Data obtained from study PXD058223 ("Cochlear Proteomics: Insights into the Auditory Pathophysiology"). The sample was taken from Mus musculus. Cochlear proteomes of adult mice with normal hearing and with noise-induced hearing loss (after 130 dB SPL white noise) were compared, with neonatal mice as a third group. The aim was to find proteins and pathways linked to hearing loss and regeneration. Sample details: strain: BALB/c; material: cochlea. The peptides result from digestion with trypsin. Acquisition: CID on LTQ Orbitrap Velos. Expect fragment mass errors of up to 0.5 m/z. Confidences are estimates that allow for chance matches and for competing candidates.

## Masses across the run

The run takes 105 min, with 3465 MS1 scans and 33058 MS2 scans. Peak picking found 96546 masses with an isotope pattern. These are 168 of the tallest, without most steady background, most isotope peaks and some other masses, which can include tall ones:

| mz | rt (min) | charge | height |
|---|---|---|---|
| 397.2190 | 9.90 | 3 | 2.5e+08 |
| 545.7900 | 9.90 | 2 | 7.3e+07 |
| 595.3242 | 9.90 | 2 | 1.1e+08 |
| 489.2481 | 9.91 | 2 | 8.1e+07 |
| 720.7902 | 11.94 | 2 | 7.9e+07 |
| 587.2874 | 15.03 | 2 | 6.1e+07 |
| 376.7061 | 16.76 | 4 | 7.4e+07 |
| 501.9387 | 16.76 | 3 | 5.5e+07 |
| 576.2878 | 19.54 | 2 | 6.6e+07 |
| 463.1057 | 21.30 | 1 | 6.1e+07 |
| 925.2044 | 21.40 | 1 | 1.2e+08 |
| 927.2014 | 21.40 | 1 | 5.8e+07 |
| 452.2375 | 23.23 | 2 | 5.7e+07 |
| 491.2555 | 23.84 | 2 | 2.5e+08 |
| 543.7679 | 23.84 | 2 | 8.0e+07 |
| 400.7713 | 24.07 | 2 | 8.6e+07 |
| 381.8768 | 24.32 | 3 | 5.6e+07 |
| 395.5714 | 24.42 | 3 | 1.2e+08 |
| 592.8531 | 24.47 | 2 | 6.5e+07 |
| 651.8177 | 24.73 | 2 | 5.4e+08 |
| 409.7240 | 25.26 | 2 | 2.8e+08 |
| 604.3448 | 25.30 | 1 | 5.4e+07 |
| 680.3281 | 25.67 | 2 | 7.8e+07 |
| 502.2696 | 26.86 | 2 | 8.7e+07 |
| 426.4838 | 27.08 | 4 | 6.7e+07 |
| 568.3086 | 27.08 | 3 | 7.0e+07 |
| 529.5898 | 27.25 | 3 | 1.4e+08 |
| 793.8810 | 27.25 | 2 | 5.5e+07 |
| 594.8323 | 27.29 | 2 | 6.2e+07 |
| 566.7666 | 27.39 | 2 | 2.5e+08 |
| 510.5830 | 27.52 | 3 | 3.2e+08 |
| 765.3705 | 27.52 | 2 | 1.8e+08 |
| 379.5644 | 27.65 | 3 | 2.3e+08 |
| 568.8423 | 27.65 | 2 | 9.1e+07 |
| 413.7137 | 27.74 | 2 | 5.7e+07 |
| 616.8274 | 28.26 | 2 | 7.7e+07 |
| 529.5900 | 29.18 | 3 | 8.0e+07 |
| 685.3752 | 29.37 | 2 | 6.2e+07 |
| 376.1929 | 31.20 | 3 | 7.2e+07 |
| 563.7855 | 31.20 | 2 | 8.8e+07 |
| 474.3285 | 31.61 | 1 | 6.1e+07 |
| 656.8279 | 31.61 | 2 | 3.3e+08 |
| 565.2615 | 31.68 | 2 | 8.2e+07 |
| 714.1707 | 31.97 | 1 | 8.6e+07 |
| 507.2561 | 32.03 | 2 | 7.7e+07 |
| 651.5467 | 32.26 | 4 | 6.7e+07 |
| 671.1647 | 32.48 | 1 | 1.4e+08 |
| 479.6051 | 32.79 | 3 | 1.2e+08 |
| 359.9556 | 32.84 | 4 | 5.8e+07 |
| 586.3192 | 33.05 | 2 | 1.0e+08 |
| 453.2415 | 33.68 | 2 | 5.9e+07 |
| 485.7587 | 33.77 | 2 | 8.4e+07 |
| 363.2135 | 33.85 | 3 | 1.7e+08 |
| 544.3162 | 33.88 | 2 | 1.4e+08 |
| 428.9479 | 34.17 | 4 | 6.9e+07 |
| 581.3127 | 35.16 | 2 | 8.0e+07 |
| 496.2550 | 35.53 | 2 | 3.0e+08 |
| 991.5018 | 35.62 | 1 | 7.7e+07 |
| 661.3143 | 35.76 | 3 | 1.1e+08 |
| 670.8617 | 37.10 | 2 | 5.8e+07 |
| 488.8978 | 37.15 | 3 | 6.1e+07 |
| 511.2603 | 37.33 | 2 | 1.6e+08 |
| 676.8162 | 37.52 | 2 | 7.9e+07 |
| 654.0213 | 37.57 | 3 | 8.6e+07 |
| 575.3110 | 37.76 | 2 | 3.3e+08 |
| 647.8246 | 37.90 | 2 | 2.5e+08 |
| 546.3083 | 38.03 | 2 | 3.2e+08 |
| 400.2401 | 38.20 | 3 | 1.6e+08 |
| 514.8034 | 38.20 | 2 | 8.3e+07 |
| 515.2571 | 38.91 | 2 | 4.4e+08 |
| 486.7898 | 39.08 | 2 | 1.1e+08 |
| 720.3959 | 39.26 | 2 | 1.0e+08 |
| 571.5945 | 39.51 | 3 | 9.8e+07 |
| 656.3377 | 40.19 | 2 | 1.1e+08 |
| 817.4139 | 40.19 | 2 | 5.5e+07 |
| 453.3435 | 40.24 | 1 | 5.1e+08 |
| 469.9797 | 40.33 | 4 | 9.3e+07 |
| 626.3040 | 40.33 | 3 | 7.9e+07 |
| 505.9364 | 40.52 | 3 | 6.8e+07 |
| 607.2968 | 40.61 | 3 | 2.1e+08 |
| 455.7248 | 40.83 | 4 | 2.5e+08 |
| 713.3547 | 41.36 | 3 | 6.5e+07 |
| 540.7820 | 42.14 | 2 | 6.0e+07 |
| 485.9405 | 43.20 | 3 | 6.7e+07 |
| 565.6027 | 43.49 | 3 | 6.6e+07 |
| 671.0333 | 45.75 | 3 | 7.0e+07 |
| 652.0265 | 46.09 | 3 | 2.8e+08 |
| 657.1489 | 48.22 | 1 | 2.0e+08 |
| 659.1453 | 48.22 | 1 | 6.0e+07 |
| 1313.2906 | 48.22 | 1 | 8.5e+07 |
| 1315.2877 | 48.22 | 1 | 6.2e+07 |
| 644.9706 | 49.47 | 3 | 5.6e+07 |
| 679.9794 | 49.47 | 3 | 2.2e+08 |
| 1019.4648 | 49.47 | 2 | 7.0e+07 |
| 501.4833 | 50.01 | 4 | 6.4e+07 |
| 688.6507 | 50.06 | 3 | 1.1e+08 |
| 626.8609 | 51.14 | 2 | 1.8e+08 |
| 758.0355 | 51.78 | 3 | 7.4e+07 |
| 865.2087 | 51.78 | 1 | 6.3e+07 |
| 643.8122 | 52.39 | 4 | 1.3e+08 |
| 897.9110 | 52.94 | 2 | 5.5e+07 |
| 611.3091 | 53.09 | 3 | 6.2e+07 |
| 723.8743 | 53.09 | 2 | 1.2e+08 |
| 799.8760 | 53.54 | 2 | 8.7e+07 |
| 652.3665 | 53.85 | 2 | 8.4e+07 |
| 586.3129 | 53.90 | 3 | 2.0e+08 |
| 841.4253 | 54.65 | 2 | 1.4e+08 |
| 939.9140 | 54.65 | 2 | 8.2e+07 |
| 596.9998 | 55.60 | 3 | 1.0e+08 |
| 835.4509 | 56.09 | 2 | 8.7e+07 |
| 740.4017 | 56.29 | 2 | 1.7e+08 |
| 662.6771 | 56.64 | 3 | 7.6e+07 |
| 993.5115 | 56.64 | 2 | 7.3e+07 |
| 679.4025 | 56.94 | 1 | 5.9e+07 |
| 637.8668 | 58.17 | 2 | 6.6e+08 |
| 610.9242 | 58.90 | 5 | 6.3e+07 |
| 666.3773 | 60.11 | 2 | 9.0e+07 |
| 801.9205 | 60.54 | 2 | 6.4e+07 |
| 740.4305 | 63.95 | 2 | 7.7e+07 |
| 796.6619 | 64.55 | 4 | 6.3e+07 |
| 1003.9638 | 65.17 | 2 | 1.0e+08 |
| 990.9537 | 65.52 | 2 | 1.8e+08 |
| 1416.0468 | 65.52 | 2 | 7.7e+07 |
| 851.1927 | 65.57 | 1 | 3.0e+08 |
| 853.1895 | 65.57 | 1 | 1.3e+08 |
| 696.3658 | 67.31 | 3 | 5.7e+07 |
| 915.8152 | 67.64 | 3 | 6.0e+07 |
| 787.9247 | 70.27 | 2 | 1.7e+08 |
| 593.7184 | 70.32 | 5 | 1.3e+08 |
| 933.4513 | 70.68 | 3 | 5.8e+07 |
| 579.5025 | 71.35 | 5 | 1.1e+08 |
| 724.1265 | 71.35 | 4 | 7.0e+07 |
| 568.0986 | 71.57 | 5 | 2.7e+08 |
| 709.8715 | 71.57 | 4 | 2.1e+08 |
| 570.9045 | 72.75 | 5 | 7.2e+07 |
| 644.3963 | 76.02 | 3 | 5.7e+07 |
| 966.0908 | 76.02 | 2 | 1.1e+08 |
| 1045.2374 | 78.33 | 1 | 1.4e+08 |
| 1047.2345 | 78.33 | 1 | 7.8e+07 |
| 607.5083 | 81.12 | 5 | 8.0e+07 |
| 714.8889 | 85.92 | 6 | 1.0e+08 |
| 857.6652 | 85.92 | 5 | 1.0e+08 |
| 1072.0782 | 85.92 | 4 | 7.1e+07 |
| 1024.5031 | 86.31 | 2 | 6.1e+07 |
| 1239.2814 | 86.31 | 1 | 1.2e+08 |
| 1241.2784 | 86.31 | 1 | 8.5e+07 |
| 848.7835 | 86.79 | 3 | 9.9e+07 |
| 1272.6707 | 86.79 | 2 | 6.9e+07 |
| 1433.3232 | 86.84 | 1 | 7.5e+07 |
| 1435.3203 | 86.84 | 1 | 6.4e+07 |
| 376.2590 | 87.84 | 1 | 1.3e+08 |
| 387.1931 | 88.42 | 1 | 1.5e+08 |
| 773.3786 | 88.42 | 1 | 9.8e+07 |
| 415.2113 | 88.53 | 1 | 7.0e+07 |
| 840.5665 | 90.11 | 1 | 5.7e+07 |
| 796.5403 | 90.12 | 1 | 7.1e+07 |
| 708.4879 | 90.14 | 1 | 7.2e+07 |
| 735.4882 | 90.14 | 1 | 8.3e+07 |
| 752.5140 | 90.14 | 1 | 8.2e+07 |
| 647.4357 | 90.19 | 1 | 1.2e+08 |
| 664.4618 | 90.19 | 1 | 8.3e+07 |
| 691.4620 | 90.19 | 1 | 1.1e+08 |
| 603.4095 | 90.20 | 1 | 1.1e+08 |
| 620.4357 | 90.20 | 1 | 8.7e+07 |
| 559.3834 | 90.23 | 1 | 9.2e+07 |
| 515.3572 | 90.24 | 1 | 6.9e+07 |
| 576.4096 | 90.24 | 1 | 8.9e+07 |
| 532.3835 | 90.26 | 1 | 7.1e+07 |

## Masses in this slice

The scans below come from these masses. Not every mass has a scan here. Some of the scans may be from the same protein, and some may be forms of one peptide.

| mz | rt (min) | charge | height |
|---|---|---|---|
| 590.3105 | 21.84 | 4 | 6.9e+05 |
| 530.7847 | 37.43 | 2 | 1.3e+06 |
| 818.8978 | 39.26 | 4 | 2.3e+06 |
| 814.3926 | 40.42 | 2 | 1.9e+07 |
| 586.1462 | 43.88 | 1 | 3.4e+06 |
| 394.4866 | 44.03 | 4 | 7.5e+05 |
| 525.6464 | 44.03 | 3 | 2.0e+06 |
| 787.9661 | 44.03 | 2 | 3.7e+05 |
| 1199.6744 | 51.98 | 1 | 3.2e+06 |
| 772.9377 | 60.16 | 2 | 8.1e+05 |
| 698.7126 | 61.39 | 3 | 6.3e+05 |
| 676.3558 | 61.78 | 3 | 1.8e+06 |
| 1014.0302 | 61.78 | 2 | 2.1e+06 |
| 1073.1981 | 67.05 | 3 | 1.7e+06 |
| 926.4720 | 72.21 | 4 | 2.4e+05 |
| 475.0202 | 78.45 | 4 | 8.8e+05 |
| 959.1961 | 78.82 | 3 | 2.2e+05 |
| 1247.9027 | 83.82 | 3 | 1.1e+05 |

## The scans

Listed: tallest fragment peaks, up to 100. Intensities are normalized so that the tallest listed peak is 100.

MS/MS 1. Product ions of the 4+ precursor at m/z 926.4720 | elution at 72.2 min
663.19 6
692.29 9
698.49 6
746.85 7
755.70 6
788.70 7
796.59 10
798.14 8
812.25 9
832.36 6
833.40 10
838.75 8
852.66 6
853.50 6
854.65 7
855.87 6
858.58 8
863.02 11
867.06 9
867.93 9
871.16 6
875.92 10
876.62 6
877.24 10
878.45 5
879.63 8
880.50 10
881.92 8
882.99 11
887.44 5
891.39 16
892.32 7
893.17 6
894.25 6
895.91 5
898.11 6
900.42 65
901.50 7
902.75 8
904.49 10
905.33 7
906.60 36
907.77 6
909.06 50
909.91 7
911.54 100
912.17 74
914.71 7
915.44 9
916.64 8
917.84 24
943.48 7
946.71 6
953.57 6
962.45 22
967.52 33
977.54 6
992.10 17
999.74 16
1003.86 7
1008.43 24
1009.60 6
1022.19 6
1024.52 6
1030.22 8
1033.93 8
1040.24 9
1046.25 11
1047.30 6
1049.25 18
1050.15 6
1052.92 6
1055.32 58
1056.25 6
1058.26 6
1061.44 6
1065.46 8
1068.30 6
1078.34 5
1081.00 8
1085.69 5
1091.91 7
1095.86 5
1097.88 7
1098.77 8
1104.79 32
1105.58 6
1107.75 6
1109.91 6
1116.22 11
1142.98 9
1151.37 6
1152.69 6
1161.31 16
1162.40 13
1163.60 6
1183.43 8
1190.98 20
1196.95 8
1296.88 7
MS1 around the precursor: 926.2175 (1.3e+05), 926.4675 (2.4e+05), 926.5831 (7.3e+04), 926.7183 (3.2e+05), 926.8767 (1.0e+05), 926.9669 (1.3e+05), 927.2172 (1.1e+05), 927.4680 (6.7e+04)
Candidate: AMELKPLNVSNNALVWTASDYADGEAKVEQLAVR (very likely, 90%)
Assignments: b15(2+) or y22(3+) at 798.14; y16(2+) at 875.92; b8-NH3 at 880.50; y17(2+) at 911.54; y18(2+) at 962.45; y19(2+) at 1055.32; y20(2+) at 1104.79; y21(2+) at 1161.31

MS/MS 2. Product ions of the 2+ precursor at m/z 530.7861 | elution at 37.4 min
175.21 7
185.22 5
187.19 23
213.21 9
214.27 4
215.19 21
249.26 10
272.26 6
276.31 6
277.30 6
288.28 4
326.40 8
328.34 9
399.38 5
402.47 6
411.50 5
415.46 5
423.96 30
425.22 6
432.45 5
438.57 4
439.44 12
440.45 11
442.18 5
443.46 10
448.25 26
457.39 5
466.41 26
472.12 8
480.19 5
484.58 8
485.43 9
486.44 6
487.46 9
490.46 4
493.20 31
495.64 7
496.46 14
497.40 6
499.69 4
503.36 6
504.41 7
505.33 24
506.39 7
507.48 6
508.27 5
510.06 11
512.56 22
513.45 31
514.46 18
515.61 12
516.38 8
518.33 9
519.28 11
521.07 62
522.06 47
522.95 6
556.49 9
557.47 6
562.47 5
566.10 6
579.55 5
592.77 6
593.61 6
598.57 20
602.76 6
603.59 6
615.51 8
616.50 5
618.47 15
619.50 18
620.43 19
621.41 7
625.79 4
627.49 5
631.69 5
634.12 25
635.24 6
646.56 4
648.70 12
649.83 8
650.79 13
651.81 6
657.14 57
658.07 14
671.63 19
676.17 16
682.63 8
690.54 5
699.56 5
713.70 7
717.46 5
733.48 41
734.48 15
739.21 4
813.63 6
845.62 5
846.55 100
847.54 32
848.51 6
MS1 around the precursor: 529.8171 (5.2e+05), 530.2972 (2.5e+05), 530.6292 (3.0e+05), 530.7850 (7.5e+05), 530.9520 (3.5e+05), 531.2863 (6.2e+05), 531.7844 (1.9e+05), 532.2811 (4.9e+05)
Candidate: TLLDIDNTR (near certain, 99%)
Assignments: y1 at 175.21; a2 at 187.19; b2 at 215.19; y2 at 276.31; b3 at 328.34; y7(2+) at 423.96; b4 at 443.46; y4 at 505.33; y4 M+1 at 506.39; b5 at 556.49; y5 at 618.47; y6 at 733.48; y6 M+1 at 734.48; y7 at 846.55; y7 M+1 at 847.54

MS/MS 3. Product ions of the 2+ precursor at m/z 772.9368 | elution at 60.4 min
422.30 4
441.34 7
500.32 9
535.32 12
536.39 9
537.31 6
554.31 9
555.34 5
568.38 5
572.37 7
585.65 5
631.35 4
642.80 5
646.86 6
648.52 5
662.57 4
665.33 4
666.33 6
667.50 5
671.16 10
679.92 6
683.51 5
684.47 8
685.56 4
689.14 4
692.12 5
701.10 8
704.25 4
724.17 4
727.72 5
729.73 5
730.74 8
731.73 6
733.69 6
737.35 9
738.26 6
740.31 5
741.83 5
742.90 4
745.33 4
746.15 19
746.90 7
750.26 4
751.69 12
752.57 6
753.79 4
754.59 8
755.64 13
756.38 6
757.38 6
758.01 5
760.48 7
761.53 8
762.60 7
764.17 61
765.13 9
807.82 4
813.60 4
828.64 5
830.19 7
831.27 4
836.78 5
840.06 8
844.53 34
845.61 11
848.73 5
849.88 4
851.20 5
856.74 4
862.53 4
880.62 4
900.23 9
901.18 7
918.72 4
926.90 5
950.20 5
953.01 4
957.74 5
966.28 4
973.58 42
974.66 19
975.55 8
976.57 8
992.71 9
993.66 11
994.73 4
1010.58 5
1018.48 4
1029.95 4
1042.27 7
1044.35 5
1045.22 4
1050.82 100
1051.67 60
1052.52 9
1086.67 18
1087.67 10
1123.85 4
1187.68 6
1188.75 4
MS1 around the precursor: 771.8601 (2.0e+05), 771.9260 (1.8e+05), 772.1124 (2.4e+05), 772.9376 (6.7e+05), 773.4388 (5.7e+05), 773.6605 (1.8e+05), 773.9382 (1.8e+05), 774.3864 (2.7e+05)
Candidate: SVGNTIEPVILFQK (near certain, 99%)
Assignments: y3 at 422.30; y4 at 535.32; b6-H2O at 554.31; b6 at 572.37; y5 at 648.52; b7-NH3 at 684.47; b7-NH3 M+1 at 685.56; b7 at 701.10; parent-H2O(2+) at 764.17; y7 at 844.53; y7 M+1 at 845.61; y8 at 973.58; y8 M+1 at 974.66; b10-NH3 at 993.66; b10-NH3 M+1 at 994.73; b10 at 1010.58; y9 at 1086.67; y9 M+1 at 1087.67; y10 at 1187.68; y10 M+1 at 1188.75

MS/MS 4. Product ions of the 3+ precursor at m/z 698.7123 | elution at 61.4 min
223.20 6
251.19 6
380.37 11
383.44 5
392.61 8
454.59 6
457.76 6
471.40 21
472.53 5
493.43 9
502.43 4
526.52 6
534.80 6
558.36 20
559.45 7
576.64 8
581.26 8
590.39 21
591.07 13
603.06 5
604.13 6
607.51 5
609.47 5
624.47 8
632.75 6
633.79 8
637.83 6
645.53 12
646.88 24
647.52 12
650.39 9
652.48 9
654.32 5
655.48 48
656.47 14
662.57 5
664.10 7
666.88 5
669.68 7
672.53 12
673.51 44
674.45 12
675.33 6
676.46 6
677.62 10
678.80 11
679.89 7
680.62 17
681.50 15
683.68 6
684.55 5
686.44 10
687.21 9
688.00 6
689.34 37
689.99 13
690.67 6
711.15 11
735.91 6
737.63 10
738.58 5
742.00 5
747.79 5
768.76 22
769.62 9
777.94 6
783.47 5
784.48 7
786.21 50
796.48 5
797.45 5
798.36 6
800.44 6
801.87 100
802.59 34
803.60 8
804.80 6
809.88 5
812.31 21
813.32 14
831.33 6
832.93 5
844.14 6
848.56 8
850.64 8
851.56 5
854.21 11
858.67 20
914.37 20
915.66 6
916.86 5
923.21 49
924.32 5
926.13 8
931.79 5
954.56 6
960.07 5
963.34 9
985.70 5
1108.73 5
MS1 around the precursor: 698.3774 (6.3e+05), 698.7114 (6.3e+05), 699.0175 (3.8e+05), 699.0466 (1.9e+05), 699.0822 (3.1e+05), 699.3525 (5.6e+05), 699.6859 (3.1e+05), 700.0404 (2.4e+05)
Candidate: PAVDKLLLEEALQDSPQAR as its M+1 isotope (very likely, 90%)
Assignments: b4 at 383.44; y4 at 471.40; y4 M+1 at 472.53; y9(2+) or b5-H2O at 493.43; y5 at 558.36; y5 M+1 at 559.45; b11(2+) at 590.39; b6 at 624.47; b12(2+) at 646.88; y6-H2O at 655.48; y6-H2O M+1 at 656.47; y6 at 673.51; y6 M+1 at 674.45; y12(2+) at 678.80; b13(2+) at 711.15; b7 at 737.63; b7 M+1 at 738.58; b14(2+) at 768.76; b15(2+) at 812.31; b8 at 850.64; b8 M+1 at 851.56; y17(2+) at 963.34; y9 at 985.70; b10 at 1108.73

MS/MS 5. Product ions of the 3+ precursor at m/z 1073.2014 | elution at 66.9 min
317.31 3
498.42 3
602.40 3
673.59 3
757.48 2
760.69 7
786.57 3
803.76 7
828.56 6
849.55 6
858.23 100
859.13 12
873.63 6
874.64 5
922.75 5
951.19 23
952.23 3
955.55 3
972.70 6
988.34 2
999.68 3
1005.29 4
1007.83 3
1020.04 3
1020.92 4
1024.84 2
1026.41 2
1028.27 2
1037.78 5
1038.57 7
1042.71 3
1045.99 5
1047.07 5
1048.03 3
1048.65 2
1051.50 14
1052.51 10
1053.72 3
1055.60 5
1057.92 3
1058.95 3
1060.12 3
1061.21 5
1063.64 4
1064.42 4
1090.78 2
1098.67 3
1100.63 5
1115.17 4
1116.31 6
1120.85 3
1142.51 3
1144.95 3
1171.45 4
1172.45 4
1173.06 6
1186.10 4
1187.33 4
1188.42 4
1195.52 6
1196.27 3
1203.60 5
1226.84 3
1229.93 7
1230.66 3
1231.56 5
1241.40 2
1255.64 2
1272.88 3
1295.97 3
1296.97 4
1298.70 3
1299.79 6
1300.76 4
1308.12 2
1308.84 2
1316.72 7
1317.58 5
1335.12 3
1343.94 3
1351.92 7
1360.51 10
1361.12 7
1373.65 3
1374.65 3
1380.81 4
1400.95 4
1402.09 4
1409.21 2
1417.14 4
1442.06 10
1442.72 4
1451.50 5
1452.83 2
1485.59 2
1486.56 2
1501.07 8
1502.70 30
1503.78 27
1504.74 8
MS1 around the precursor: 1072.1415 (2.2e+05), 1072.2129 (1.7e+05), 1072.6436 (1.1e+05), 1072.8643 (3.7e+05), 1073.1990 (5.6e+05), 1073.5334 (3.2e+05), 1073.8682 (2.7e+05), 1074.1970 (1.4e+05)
Candidate: ANQAIQMAC[Carbamidomethyl]QSLGEPGC[Carbamidomethyl]TQAQVLSAATIVAK as its M+1 isotope (toss-up, 50%); else ANQAIQMAC[Carbamidomethyl]QSLGEPGC[Carbamidomethyl]TQ[Deamidated]AQVLSAATIVAK (long shot, 25%); else ANQAIQMAC[Carbamidomethyl]QSLGEPGC[Carbamidomethyl]TQAQ[Deamidated]VLSAATIVAK (long shot, 10%)
Assignments, assuming the first: y3 at 317.31; b5 at 498.42; y7 at 673.59; b7 at 757.48; b8 at 828.56; y17(2+) at 858.23; y9 at 873.63; y19(2+) at 951.19; y10 at 972.70; y21(2+) at 1051.50; b11 at 1203.60; b12 at 1316.72; b12 M+1 at 1317.58; y26(2+) at 1360.51; b13 at 1373.65; y14 at 1400.95; b28-H2O(2+) at 1442.06; b14 at 1502.70; b14 M+1 at 1503.78

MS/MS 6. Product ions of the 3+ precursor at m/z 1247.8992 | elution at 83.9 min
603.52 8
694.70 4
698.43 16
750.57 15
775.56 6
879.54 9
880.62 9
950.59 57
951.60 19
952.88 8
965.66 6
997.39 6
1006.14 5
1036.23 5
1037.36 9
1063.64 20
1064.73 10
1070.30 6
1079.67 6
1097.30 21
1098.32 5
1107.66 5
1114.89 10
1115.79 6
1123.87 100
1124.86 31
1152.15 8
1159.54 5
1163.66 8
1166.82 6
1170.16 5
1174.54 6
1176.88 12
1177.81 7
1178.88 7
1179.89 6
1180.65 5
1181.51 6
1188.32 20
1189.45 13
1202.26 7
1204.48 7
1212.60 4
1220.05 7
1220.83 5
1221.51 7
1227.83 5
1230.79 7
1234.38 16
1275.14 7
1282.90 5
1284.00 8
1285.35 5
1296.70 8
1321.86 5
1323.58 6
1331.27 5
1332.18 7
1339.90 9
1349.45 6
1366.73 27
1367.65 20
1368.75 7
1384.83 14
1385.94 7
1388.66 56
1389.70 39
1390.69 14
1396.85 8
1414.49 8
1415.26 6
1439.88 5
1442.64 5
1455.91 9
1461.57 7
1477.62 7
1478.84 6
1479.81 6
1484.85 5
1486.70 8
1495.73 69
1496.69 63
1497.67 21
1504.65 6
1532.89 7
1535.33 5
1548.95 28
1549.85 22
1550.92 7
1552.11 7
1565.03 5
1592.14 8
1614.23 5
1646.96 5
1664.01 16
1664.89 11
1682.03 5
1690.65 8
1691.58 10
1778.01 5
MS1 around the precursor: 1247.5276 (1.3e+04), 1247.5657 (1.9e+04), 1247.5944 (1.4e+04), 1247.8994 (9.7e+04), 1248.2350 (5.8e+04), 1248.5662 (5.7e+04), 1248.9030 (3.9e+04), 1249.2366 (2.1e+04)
Candidate: WKGFSDEDNTWEPEEN[Deamidated]LDC[Carbamidomethyl]PDLIAEFLQSQK (likely, 70%); else WKGFSDEDNTWEPEENLDC[Carbamidomethyl]PDLIAEFLQSQK as its M+1 isotope (long shot, 5%)
Deamidation and a 13C precursor both add about 1 Da.
Assignments, assuming the first: y5 at 603.52; y6 at 750.57; y7 at 879.54; y8 at 950.59; y8 M+1 at 951.60; b8 at 965.66; y9 at 1063.64; y9 M+1 at 1064.73; b9 at 1079.67; y19(2+) at 1123.87; y10 at 1176.88; b11 at 1366.73; b11 M+1 at 1367.65; b23(2+) at 1396.85; b12 at 1495.73; b12 M+1 at 1496.69; y13 at 1548.95; y13 M+1 at 1549.85; y14-NH3 at 1646.96; y14 at 1664.01; y14 M+1 at 1664.89

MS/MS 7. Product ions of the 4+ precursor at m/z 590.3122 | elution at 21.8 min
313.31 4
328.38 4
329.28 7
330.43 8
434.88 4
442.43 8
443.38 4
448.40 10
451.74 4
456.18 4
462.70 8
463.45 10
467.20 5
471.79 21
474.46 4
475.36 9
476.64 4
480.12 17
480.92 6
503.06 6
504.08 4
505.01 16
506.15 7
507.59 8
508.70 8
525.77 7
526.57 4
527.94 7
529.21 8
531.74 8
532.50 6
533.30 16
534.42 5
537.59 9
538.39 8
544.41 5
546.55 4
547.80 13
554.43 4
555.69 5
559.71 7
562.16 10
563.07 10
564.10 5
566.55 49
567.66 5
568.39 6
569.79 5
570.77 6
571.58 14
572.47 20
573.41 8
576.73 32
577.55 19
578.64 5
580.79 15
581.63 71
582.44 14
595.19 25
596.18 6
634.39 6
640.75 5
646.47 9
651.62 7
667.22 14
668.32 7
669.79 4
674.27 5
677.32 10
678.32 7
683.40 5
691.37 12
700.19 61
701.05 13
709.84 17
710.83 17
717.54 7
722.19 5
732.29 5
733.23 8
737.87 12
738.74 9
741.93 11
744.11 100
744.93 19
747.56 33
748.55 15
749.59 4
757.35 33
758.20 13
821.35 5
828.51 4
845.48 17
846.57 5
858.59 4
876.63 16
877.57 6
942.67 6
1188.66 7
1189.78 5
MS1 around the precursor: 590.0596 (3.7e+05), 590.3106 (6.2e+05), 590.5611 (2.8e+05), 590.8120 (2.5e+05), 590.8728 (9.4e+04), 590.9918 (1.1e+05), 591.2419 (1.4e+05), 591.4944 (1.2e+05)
Candidate: DQ[Deamidated]IVDLTVGNNKTLLDIDNTR (toss-up, 50%); else DQIVDLTVGN[Deamidated]NKTLLDIDNTR (long shot, 20%); else DQIVDLTVGNN[Deamidated]KTLLDIDNTR (long shot, 10%)
Localization is not certain.
Assignments, assuming the first: b11-H2O(2+) at 576.73; y10(2+) at 595.19; b13-H2O(2+) at 691.37; y6 at 733.23; y13(2+) at 737.87; b14(2+) at 757.35; y10 at 1188.66; y10 M+1 at 1189.78

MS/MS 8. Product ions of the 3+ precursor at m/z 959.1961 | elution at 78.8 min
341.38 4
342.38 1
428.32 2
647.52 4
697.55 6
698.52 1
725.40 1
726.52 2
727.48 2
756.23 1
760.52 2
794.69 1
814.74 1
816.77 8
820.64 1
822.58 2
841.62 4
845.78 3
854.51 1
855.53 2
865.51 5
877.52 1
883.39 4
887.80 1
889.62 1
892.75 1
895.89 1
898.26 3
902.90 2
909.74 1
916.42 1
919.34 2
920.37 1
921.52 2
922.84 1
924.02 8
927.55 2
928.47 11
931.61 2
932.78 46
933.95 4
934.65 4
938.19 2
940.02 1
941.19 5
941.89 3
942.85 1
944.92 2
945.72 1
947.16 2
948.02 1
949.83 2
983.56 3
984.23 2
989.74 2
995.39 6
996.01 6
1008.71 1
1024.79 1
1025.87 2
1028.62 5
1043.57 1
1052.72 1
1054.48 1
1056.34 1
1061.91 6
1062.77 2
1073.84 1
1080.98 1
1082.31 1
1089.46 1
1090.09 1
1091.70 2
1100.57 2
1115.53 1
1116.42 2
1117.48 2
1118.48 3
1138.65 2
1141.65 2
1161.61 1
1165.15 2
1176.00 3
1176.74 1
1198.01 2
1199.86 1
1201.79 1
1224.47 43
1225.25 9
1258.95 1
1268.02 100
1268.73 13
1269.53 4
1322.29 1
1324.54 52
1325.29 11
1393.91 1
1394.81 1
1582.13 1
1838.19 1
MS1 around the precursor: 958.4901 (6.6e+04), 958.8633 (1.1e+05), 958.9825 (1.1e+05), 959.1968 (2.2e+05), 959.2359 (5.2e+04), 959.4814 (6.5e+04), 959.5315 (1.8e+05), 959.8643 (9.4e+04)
Candidate: NLISPDLGVVFLNVPENLKDPEPN[Deamidated]IK (very likely, 85%)
Assignments: b3 at 341.38; y25(3+) at 921.52; y16(2+) at 934.65; y17(2+) at 984.23; y20(2+) at 1118.48; y21(2+) at 1176.00; y22(2+) at 1224.47; y23(2+) at 1268.02; b12 at 1268.73; y24(2+) at 1324.54

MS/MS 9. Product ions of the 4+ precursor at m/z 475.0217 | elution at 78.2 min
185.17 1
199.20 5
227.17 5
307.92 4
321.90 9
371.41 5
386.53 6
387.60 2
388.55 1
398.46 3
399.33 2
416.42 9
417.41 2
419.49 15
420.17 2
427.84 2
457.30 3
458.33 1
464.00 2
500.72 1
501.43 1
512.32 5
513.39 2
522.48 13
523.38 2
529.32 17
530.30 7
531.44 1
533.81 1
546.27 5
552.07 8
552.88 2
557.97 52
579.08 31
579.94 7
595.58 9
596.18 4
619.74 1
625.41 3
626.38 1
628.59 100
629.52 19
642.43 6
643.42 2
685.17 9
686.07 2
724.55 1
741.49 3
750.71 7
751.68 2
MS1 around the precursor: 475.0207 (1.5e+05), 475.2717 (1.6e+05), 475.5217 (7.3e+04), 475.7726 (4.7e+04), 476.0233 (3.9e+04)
Candidate: LGEDLN[Deamidated]KWQALLVQIR (long shot, 15%); else LGEDLNKWQALLVQIR as its M+1 isotope (long shot, 10%); else LGEDLNKWQ[Deamidated]ALLVQIR (long shot, 5%)
Assignments, assuming the first: y6(2+) at 371.41; y3 at 416.42; y3 M+1 at 417.41; b10(2+) at 579.08; y15(3+) at 595.58; y11(2+) at 685.17

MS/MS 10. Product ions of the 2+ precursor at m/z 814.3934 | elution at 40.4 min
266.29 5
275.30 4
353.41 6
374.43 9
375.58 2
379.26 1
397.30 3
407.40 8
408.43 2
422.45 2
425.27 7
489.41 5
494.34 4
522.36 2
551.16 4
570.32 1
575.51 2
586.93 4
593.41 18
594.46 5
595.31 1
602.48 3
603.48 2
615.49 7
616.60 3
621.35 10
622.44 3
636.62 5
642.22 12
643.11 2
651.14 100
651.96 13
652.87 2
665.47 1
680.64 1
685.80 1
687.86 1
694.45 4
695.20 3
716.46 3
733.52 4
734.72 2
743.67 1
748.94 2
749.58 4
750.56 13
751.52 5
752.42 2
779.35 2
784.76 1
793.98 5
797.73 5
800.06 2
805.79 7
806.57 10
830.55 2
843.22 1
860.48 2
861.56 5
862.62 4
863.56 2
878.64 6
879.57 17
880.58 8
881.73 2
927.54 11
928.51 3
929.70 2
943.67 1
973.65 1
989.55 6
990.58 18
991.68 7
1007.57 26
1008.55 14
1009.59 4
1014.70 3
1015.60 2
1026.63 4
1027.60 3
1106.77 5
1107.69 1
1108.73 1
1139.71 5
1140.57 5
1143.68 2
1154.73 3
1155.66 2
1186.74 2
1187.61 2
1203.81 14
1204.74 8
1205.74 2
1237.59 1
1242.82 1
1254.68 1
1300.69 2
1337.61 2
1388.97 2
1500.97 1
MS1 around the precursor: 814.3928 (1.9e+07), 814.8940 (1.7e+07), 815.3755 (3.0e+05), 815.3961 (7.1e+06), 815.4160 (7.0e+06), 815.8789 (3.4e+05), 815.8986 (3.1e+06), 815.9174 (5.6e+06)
Candidate: QFEESEEFQTLLK (very likely, 90%)
Assignments: a5 at 593.41; y5 at 602.48; b5 at 621.35; b5 M+1 at 622.44; b6-NH3 at 733.52; b6-NH3 M+1 at 734.72; y6 at 749.58; b6 or y12(2+) at 750.56; y7 at 878.64; b7 at 879.57; b7 M+1 at 880.58; y8-H2O at 989.55; y8-NH3 at 990.58; y8-NH3 M+1 at 991.68; y8 at 1007.57; b8 at 1026.63; b8 M+1 at 1027.60; b9 at 1154.73; b9 M+1 at 1155.66

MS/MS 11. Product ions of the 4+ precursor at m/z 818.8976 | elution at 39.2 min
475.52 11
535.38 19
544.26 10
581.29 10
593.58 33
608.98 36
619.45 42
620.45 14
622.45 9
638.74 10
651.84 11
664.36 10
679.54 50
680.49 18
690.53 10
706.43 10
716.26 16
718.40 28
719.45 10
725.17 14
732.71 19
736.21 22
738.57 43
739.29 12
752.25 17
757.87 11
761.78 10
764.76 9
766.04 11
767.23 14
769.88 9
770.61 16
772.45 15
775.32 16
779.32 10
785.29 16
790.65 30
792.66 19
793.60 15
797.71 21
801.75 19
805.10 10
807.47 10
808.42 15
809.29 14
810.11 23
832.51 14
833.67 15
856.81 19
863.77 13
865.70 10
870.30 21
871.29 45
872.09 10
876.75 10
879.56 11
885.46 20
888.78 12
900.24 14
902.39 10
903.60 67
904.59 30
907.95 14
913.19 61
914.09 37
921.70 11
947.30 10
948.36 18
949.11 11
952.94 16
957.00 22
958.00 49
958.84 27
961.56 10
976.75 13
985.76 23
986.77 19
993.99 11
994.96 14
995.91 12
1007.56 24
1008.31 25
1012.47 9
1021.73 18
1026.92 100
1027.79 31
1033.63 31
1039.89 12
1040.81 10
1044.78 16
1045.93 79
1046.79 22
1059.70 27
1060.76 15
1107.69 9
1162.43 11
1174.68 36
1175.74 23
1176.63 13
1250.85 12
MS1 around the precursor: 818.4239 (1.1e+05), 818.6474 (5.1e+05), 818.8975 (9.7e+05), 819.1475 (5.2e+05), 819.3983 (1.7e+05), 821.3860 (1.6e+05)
Candidate: HGGPADEERHVGDLGNVTAGKDGVANVSIEDR as its M+1 isotope (long shot, 15%); else HGGPADEERHVGDLGN[Deamidated]VTAGKDGVANVSIEDR (long shot, 5%); else HGGPADEER[Deamidated]HVGDLGNVTAGKDGVANVSIEDR (long shot, 5%)
Assignments, assuming the first: b9(2+) at 475.52; b6 at 535.38; b11(2+) at 593.58; y5 at 619.45; y5 M+1 at 620.45; b7 at 664.36; b13(2+) at 679.54; y6 at 718.40; y6 M+1 at 719.45; b22(3+) at 738.57; y7 at 832.51; b17(2+) at 871.29; y8 at 903.60; y8 M+1 at 904.59; b18(2+) at 921.70; y19(2+) at 958.00; b20(2+) at 985.76; y30(3+) at 1026.92; b31(3+) at 1033.63; y31(3+) at 1045.93; y10 at 1059.70; y10 M+1 at 1060.76; y23(2+) at 1162.43; y11 at 1174.68; y11 M+1 at 1175.74

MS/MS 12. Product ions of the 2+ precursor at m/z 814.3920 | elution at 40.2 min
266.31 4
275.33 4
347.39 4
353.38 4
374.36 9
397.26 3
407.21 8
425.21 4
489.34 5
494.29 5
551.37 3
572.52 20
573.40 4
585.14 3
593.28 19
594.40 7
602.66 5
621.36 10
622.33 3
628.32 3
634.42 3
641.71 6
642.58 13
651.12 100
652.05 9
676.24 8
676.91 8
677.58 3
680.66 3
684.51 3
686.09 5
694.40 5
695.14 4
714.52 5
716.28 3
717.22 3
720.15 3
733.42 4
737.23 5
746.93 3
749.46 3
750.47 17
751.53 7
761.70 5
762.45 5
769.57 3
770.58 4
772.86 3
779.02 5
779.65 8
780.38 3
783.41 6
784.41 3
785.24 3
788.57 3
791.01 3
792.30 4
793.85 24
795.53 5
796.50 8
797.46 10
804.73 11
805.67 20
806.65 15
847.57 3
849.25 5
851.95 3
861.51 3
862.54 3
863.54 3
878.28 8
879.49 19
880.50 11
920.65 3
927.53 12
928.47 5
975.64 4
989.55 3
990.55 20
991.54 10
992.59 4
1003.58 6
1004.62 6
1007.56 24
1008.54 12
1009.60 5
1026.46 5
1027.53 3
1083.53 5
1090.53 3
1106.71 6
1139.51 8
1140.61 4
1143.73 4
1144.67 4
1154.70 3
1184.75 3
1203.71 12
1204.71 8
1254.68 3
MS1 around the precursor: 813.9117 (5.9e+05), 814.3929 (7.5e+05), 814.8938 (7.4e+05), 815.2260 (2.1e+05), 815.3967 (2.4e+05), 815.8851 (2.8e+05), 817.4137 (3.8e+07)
Same precursor as scan 10 and at about the same time. The peaks in common include scan 10's b5, b7, b8, b9, y6 and y8.
Candidate: QFEESEEFQTLLK (very likely, 95%)
Assignments: a5 at 593.28; b5 at 621.36; b5 M+1 at 622.33; b6-NH3 at 733.42; y6 at 749.46; b6 at 750.47; b6 M+1 at 751.53; parent-H2O(2+) at 805.67; b7 at 879.49; b7 M+1 at 880.50; y8-NH3 at 990.55; y8-NH3 M+1 at 991.54; y8 at 1007.56; b8 at 1026.46; b8 M+1 at 1027.53; b9 at 1154.70

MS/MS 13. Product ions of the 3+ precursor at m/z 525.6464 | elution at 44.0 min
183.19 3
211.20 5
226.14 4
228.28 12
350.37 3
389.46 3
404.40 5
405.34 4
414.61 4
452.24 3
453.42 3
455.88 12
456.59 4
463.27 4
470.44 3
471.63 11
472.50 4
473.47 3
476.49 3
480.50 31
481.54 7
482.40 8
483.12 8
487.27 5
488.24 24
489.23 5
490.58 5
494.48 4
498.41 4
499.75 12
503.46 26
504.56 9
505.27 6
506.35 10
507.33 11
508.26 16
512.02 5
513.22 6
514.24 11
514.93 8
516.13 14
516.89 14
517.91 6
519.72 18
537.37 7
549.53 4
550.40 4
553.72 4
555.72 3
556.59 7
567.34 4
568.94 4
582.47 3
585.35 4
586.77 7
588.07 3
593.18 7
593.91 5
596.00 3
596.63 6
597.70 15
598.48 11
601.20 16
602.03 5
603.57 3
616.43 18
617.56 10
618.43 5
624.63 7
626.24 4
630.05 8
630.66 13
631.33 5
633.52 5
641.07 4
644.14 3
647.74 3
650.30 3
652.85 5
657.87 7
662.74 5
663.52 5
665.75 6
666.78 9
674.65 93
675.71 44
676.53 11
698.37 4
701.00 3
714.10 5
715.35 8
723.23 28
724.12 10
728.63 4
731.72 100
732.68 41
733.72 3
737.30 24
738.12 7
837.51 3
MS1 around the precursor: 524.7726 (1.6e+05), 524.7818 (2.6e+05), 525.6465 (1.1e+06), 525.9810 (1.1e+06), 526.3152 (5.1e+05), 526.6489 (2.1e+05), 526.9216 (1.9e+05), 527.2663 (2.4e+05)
Candidate: INFKVNKDIVSGLK (near certain, 99%)
Assignments: b2 at 228.28; y4 at 404.40; b8(2+) at 480.50; y13(3+) at 488.24; y5 or b4 at 503.46; parent-H2O(3+) at 519.72; y11(2+) at 601.20; y6 at 616.43; b11(2+) at 630.05; y12(2+) at 674.65; b13(2+) at 715.35; y13(2+) at 731.72

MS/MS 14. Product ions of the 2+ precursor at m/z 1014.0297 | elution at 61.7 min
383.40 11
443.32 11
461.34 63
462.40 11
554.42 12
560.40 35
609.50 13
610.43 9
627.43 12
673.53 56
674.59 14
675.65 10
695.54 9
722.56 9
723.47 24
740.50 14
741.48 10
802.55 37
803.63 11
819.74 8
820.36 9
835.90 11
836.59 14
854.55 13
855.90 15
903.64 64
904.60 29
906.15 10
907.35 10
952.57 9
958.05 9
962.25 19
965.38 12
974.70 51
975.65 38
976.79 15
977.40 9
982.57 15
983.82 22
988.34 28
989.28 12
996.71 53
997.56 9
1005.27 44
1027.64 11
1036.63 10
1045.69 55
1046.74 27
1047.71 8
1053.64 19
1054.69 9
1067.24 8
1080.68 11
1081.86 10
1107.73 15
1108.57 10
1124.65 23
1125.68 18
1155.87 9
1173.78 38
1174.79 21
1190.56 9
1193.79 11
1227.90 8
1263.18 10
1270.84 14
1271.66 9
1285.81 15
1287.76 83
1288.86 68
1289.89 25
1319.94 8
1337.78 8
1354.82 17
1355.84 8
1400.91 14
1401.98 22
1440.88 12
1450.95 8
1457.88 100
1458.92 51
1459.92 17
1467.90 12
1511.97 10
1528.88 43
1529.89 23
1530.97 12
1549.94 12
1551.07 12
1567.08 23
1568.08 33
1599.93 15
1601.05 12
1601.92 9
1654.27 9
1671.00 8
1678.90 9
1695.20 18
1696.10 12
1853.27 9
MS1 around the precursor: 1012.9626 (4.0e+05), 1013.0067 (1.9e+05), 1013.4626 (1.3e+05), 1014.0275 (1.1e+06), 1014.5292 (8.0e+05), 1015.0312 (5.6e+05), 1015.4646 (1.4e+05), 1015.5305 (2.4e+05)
Candidate: LNEAAAGLNQAATELVQASR (near certain, 99%)
Assignments: y4-H2O at 443.32; y4 at 461.34; y4 M+1 at 462.40; y5 at 560.40; b7-H2O at 609.50; b7 at 627.43; y6 at 673.53; y6 M+1 at 674.59; b8-H2O at 722.56; b8-NH3 at 723.47; b8 at 740.50; y7 at 802.55; y7 M+1 at 803.63; b9 at 854.55; y8 at 903.64; y8 M+1 at 904.60; y9 at 974.70; y9 M+1 at 975.65; b10 at 982.57; parent-H2O(2+) at 1005.27; y10-H2O at 1027.64; b11-NH3 at 1036.63; y10 at 1045.69; y10 M+1 at 1046.74; b11 at 1053.64; b11 M+1 at 1054.69; b12-NH3 at 1107.73; b12-NH3 M+1 at 1108.57; b12 at 1124.65; b12 M+1 at 1125.68; y11 at 1173.78; y11 M+1 at 1174.79; y12 at 1287.76; y12 M+1 at 1288.86; b14-NH3 at 1337.78; b14 at 1354.82; b14 M+1 at 1355.84; y13 at 1400.91; y14-NH3 at 1440.88; b15-NH3 at 1450.95; y14 at 1457.88; y14 M+1 at 1458.92; b15 at 1467.90; y15 at 1528.88; y15 M+1 at 1529.89; b16-NH3 at 1549.94; b16-NH3 M+1 at 1551.07; y16 at 1599.93; y16 M+1 at 1601.05; y17 at 1671.00

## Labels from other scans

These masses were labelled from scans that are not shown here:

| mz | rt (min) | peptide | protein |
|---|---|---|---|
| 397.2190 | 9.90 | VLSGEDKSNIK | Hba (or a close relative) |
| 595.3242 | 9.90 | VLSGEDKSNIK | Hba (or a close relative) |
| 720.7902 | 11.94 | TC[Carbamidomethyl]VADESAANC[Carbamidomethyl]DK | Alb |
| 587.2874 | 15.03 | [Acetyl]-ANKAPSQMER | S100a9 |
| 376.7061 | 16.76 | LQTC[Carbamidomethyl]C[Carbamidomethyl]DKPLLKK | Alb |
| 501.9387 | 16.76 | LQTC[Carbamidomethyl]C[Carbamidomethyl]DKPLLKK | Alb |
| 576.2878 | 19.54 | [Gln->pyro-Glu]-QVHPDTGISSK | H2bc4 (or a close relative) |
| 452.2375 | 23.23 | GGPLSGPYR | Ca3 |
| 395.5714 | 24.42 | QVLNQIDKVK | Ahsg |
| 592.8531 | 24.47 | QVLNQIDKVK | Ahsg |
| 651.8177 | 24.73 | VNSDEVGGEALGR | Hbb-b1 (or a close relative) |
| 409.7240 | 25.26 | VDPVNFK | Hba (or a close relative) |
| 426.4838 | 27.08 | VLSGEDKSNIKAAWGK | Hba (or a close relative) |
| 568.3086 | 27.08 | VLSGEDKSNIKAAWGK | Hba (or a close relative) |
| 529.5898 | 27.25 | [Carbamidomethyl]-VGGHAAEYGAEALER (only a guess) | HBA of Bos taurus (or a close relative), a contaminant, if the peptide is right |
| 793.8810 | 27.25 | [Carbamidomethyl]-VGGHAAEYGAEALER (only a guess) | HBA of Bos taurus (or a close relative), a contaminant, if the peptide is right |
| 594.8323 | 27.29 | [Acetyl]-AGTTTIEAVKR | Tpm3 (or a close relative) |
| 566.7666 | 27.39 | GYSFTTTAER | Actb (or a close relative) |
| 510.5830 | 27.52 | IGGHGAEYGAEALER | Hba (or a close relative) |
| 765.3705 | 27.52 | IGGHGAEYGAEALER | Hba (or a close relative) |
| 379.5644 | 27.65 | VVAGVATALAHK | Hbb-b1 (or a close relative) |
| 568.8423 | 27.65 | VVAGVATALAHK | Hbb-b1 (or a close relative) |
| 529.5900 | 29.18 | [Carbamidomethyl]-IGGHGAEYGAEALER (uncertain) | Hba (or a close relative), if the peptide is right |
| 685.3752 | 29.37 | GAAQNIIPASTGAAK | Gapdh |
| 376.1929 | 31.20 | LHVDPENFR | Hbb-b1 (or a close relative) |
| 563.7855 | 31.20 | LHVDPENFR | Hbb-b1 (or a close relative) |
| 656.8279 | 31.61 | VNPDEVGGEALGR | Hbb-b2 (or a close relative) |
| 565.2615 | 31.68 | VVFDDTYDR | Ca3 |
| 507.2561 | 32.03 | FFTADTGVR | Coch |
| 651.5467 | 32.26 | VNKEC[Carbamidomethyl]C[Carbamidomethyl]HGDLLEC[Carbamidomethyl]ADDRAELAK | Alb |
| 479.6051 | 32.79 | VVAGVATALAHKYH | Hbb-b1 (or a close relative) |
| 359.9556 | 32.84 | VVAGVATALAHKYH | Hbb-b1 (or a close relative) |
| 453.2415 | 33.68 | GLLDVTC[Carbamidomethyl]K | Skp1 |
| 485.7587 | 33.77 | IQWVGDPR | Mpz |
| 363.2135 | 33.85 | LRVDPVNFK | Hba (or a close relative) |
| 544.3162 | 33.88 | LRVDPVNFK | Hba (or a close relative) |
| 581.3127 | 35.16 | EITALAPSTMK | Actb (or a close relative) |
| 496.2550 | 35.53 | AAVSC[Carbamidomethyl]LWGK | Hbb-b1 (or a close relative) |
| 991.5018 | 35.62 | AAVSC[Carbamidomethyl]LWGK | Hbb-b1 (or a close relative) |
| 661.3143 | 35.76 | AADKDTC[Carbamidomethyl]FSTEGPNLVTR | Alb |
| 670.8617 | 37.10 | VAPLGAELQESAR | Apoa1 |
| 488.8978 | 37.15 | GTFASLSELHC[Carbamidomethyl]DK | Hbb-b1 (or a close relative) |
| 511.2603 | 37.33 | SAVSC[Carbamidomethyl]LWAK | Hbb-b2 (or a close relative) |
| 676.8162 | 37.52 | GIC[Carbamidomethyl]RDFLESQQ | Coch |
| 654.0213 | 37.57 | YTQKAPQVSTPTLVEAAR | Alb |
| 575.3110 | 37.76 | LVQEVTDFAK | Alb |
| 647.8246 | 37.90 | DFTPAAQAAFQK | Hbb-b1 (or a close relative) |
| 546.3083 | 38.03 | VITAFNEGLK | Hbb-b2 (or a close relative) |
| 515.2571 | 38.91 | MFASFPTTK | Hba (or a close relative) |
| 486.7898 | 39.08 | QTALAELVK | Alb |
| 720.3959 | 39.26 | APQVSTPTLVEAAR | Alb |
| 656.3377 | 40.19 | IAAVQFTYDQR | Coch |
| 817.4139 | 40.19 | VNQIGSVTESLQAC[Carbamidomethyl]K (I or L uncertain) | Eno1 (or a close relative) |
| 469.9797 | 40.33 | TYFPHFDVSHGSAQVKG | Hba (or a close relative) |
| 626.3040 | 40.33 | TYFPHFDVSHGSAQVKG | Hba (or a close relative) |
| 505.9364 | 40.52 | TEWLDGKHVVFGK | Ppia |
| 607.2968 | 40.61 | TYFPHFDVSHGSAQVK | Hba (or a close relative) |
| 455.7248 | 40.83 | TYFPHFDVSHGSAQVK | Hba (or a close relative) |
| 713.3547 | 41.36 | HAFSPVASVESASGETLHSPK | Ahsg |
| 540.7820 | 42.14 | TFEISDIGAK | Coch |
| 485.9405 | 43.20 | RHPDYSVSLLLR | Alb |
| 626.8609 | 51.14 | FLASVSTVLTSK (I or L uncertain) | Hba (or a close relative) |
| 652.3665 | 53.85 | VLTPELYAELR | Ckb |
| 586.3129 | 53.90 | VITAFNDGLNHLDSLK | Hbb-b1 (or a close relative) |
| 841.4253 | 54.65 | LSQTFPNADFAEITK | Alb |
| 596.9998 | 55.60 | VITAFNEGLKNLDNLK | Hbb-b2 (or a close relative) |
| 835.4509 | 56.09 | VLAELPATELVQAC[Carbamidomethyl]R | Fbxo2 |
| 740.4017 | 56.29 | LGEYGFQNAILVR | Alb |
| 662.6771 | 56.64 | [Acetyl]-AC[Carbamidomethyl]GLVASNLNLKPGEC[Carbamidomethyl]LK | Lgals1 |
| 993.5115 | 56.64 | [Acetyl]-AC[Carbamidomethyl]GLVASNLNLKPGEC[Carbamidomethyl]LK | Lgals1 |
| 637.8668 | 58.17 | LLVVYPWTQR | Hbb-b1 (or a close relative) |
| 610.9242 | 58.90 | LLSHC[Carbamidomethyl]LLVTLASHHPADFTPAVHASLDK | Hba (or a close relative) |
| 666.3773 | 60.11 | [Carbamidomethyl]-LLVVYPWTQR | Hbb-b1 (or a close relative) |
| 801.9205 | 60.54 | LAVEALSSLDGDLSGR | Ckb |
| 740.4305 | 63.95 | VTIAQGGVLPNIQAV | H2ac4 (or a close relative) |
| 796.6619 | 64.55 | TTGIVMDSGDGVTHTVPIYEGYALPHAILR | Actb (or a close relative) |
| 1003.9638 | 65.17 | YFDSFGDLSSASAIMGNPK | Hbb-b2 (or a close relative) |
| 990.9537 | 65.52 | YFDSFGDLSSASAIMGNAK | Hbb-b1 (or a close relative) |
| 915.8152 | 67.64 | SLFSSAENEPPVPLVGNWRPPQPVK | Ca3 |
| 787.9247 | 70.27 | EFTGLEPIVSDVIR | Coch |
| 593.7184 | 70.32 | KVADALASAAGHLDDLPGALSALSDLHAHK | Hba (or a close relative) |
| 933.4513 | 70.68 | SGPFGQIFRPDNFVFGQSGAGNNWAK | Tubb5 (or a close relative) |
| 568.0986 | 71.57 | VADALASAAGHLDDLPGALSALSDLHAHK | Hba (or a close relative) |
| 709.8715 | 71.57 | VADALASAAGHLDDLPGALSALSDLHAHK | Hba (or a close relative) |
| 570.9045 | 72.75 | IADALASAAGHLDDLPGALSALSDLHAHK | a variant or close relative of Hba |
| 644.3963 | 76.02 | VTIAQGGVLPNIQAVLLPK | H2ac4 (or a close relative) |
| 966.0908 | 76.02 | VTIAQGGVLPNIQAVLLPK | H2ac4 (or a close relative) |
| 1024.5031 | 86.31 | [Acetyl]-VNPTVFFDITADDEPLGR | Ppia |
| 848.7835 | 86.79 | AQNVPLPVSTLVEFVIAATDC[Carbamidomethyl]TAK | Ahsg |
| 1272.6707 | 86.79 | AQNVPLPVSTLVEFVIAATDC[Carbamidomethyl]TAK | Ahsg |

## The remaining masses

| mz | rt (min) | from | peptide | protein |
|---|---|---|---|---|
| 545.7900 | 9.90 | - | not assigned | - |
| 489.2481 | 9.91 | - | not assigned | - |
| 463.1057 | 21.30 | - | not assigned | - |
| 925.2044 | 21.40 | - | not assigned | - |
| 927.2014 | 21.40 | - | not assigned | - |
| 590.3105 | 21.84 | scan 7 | DQ[Deamidated]IVDLTVGNNKTLLDIDNTR (only a guess) | KRT9 of Homo sapiens (or a close relative), a contaminant, if the peptide is right |
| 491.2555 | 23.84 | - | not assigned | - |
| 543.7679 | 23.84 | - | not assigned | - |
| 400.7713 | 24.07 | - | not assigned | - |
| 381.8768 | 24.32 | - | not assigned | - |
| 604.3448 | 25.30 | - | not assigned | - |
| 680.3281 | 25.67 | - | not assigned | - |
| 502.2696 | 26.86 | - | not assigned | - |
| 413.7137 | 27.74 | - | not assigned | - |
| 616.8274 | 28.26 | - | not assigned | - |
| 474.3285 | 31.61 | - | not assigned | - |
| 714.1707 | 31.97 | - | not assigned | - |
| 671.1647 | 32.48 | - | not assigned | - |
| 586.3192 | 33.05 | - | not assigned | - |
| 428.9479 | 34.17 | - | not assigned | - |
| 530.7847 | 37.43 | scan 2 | TLLDIDNTR | KRT9 of Homo sapiens (or a close relative), a contaminant |
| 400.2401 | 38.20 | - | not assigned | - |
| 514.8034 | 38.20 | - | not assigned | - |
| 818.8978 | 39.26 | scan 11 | HGGPADEERHVGDLGNVTAGKDGVANVSIEDR as its M+1 isotope (only a guess) | Sod1, if the peptide is right |
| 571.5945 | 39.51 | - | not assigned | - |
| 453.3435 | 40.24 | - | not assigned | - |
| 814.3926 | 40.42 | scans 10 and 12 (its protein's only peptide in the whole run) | QFEESEEFQTLLK | Brinp2 (rests on one peptide) |
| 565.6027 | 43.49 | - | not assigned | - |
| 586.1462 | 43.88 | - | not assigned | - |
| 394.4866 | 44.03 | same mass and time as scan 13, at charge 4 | INFKVNKDIVSGLK | Arhgdib |
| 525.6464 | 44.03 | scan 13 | INFKVNKDIVSGLK | Arhgdib |
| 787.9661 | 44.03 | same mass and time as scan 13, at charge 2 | INFKVNKDIVSGLK | Arhgdib |
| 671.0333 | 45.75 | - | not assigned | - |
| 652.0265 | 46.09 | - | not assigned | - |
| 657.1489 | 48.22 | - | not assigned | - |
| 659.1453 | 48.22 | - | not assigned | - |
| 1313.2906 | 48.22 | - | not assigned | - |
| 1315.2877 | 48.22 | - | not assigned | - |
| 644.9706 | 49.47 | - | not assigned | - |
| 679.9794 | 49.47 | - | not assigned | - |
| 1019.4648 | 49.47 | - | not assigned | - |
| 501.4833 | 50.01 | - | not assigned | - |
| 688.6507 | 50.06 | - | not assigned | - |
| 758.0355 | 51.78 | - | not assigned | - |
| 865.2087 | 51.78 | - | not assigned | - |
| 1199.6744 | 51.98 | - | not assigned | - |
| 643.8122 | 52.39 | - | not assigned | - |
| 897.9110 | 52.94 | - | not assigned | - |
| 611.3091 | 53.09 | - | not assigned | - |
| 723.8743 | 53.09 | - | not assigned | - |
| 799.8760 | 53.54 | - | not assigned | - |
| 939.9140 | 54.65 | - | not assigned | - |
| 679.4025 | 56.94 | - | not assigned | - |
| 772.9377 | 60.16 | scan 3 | SVGNTIEPVILFQK | Map1b |
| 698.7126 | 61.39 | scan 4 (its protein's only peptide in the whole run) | PAVDKLLLEEALQDSPQAR as its M+1 isotope | Appl2 (rests on one peptide) |
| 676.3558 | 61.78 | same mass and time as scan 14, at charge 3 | LNEAAAGLNQAATELVQASR | Tln1 |
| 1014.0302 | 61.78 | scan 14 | LNEAAAGLNQAATELVQASR | Tln1 |
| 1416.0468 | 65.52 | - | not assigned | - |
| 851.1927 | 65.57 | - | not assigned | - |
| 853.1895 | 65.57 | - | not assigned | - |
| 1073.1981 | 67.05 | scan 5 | ANQAIQMAC[Carbamidomethyl]QSLGEPGC[Carbamidomethyl]TQAQVLSAATIVAK as its M+1 isotope (modification uncertain) | Tln1 |
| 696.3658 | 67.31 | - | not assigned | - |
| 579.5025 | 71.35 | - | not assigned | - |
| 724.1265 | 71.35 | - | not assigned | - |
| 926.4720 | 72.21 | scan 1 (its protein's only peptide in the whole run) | AMELKPLNVSNNALVWTASDYADGEAKVEQLAVR | Ranbp2 (rests on one peptide) |
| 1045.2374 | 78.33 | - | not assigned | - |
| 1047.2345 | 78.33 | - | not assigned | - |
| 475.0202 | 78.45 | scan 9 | LGEDLN[Deamidated]KWQALLVQIR (only a guess) | Dync1h1, if the peptide is right |
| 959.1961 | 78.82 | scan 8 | NLISPDLGVVFLNVPENLKDPEPN[Deamidated]IK | Map1b |
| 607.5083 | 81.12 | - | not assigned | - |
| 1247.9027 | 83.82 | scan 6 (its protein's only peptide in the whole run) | WKGFSDEDNTWEPEEN[Deamidated]LDC[Carbamidomethyl]PDLIAEFLQSQK (uncertain) | Cbx1, if the peptide is right (rests on one peptide) |
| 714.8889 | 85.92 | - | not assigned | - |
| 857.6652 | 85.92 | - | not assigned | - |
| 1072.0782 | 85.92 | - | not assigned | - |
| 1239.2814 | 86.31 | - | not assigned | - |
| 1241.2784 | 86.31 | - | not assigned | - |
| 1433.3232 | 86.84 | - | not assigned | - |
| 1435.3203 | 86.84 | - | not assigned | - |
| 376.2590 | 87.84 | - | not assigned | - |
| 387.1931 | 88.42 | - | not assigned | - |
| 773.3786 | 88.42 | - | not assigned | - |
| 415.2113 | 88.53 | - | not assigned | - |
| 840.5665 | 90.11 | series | probably an ethoxylated polymer, one of a series with steps of C2H4O | - |
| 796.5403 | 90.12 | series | probably an ethoxylated polymer, one of a series with steps of C2H4O | - |
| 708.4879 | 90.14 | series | probably an ethoxylated polymer, one of a series with steps of C2H4O | - |
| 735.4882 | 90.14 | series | probably an ethoxylated polymer, one of a series with steps of C2H4O | - |
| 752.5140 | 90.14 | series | probably an ethoxylated polymer, one of a series with steps of C2H4O | - |
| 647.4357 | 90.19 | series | probably an ethoxylated polymer, one of a series with steps of C2H4O | - |
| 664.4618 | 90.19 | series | probably an ethoxylated polymer, one of a series with steps of C2H4O | - |
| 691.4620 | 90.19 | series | probably an ethoxylated polymer, one of a series with steps of C2H4O | - |
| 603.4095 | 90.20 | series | probably an ethoxylated polymer, one of a series with steps of C2H4O | - |
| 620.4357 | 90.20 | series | probably an ethoxylated polymer, one of a series with steps of C2H4O | - |
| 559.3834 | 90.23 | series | probably an ethoxylated polymer, one of a series with steps of C2H4O | - |
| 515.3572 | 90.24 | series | probably an ethoxylated polymer, one of a series with steps of C2H4O | - |
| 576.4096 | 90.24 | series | probably an ethoxylated polymer, one of a series with steps of C2H4O | - |
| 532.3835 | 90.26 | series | probably an ethoxylated polymer, one of a series with steps of C2H4O | - |

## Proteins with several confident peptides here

- Scans 3 and 8: 2 peptides of Microtubule-associated protein 1B (Map1b, P14873). These scans cover residues 348-373 and 401-414 of its 2464 residues.
- Scans 5 and 14: 2 peptides of Talin-1 (Tln1, P26039). These scans cover residues 1242-1261 and 1470-1500 of its 2541 residues.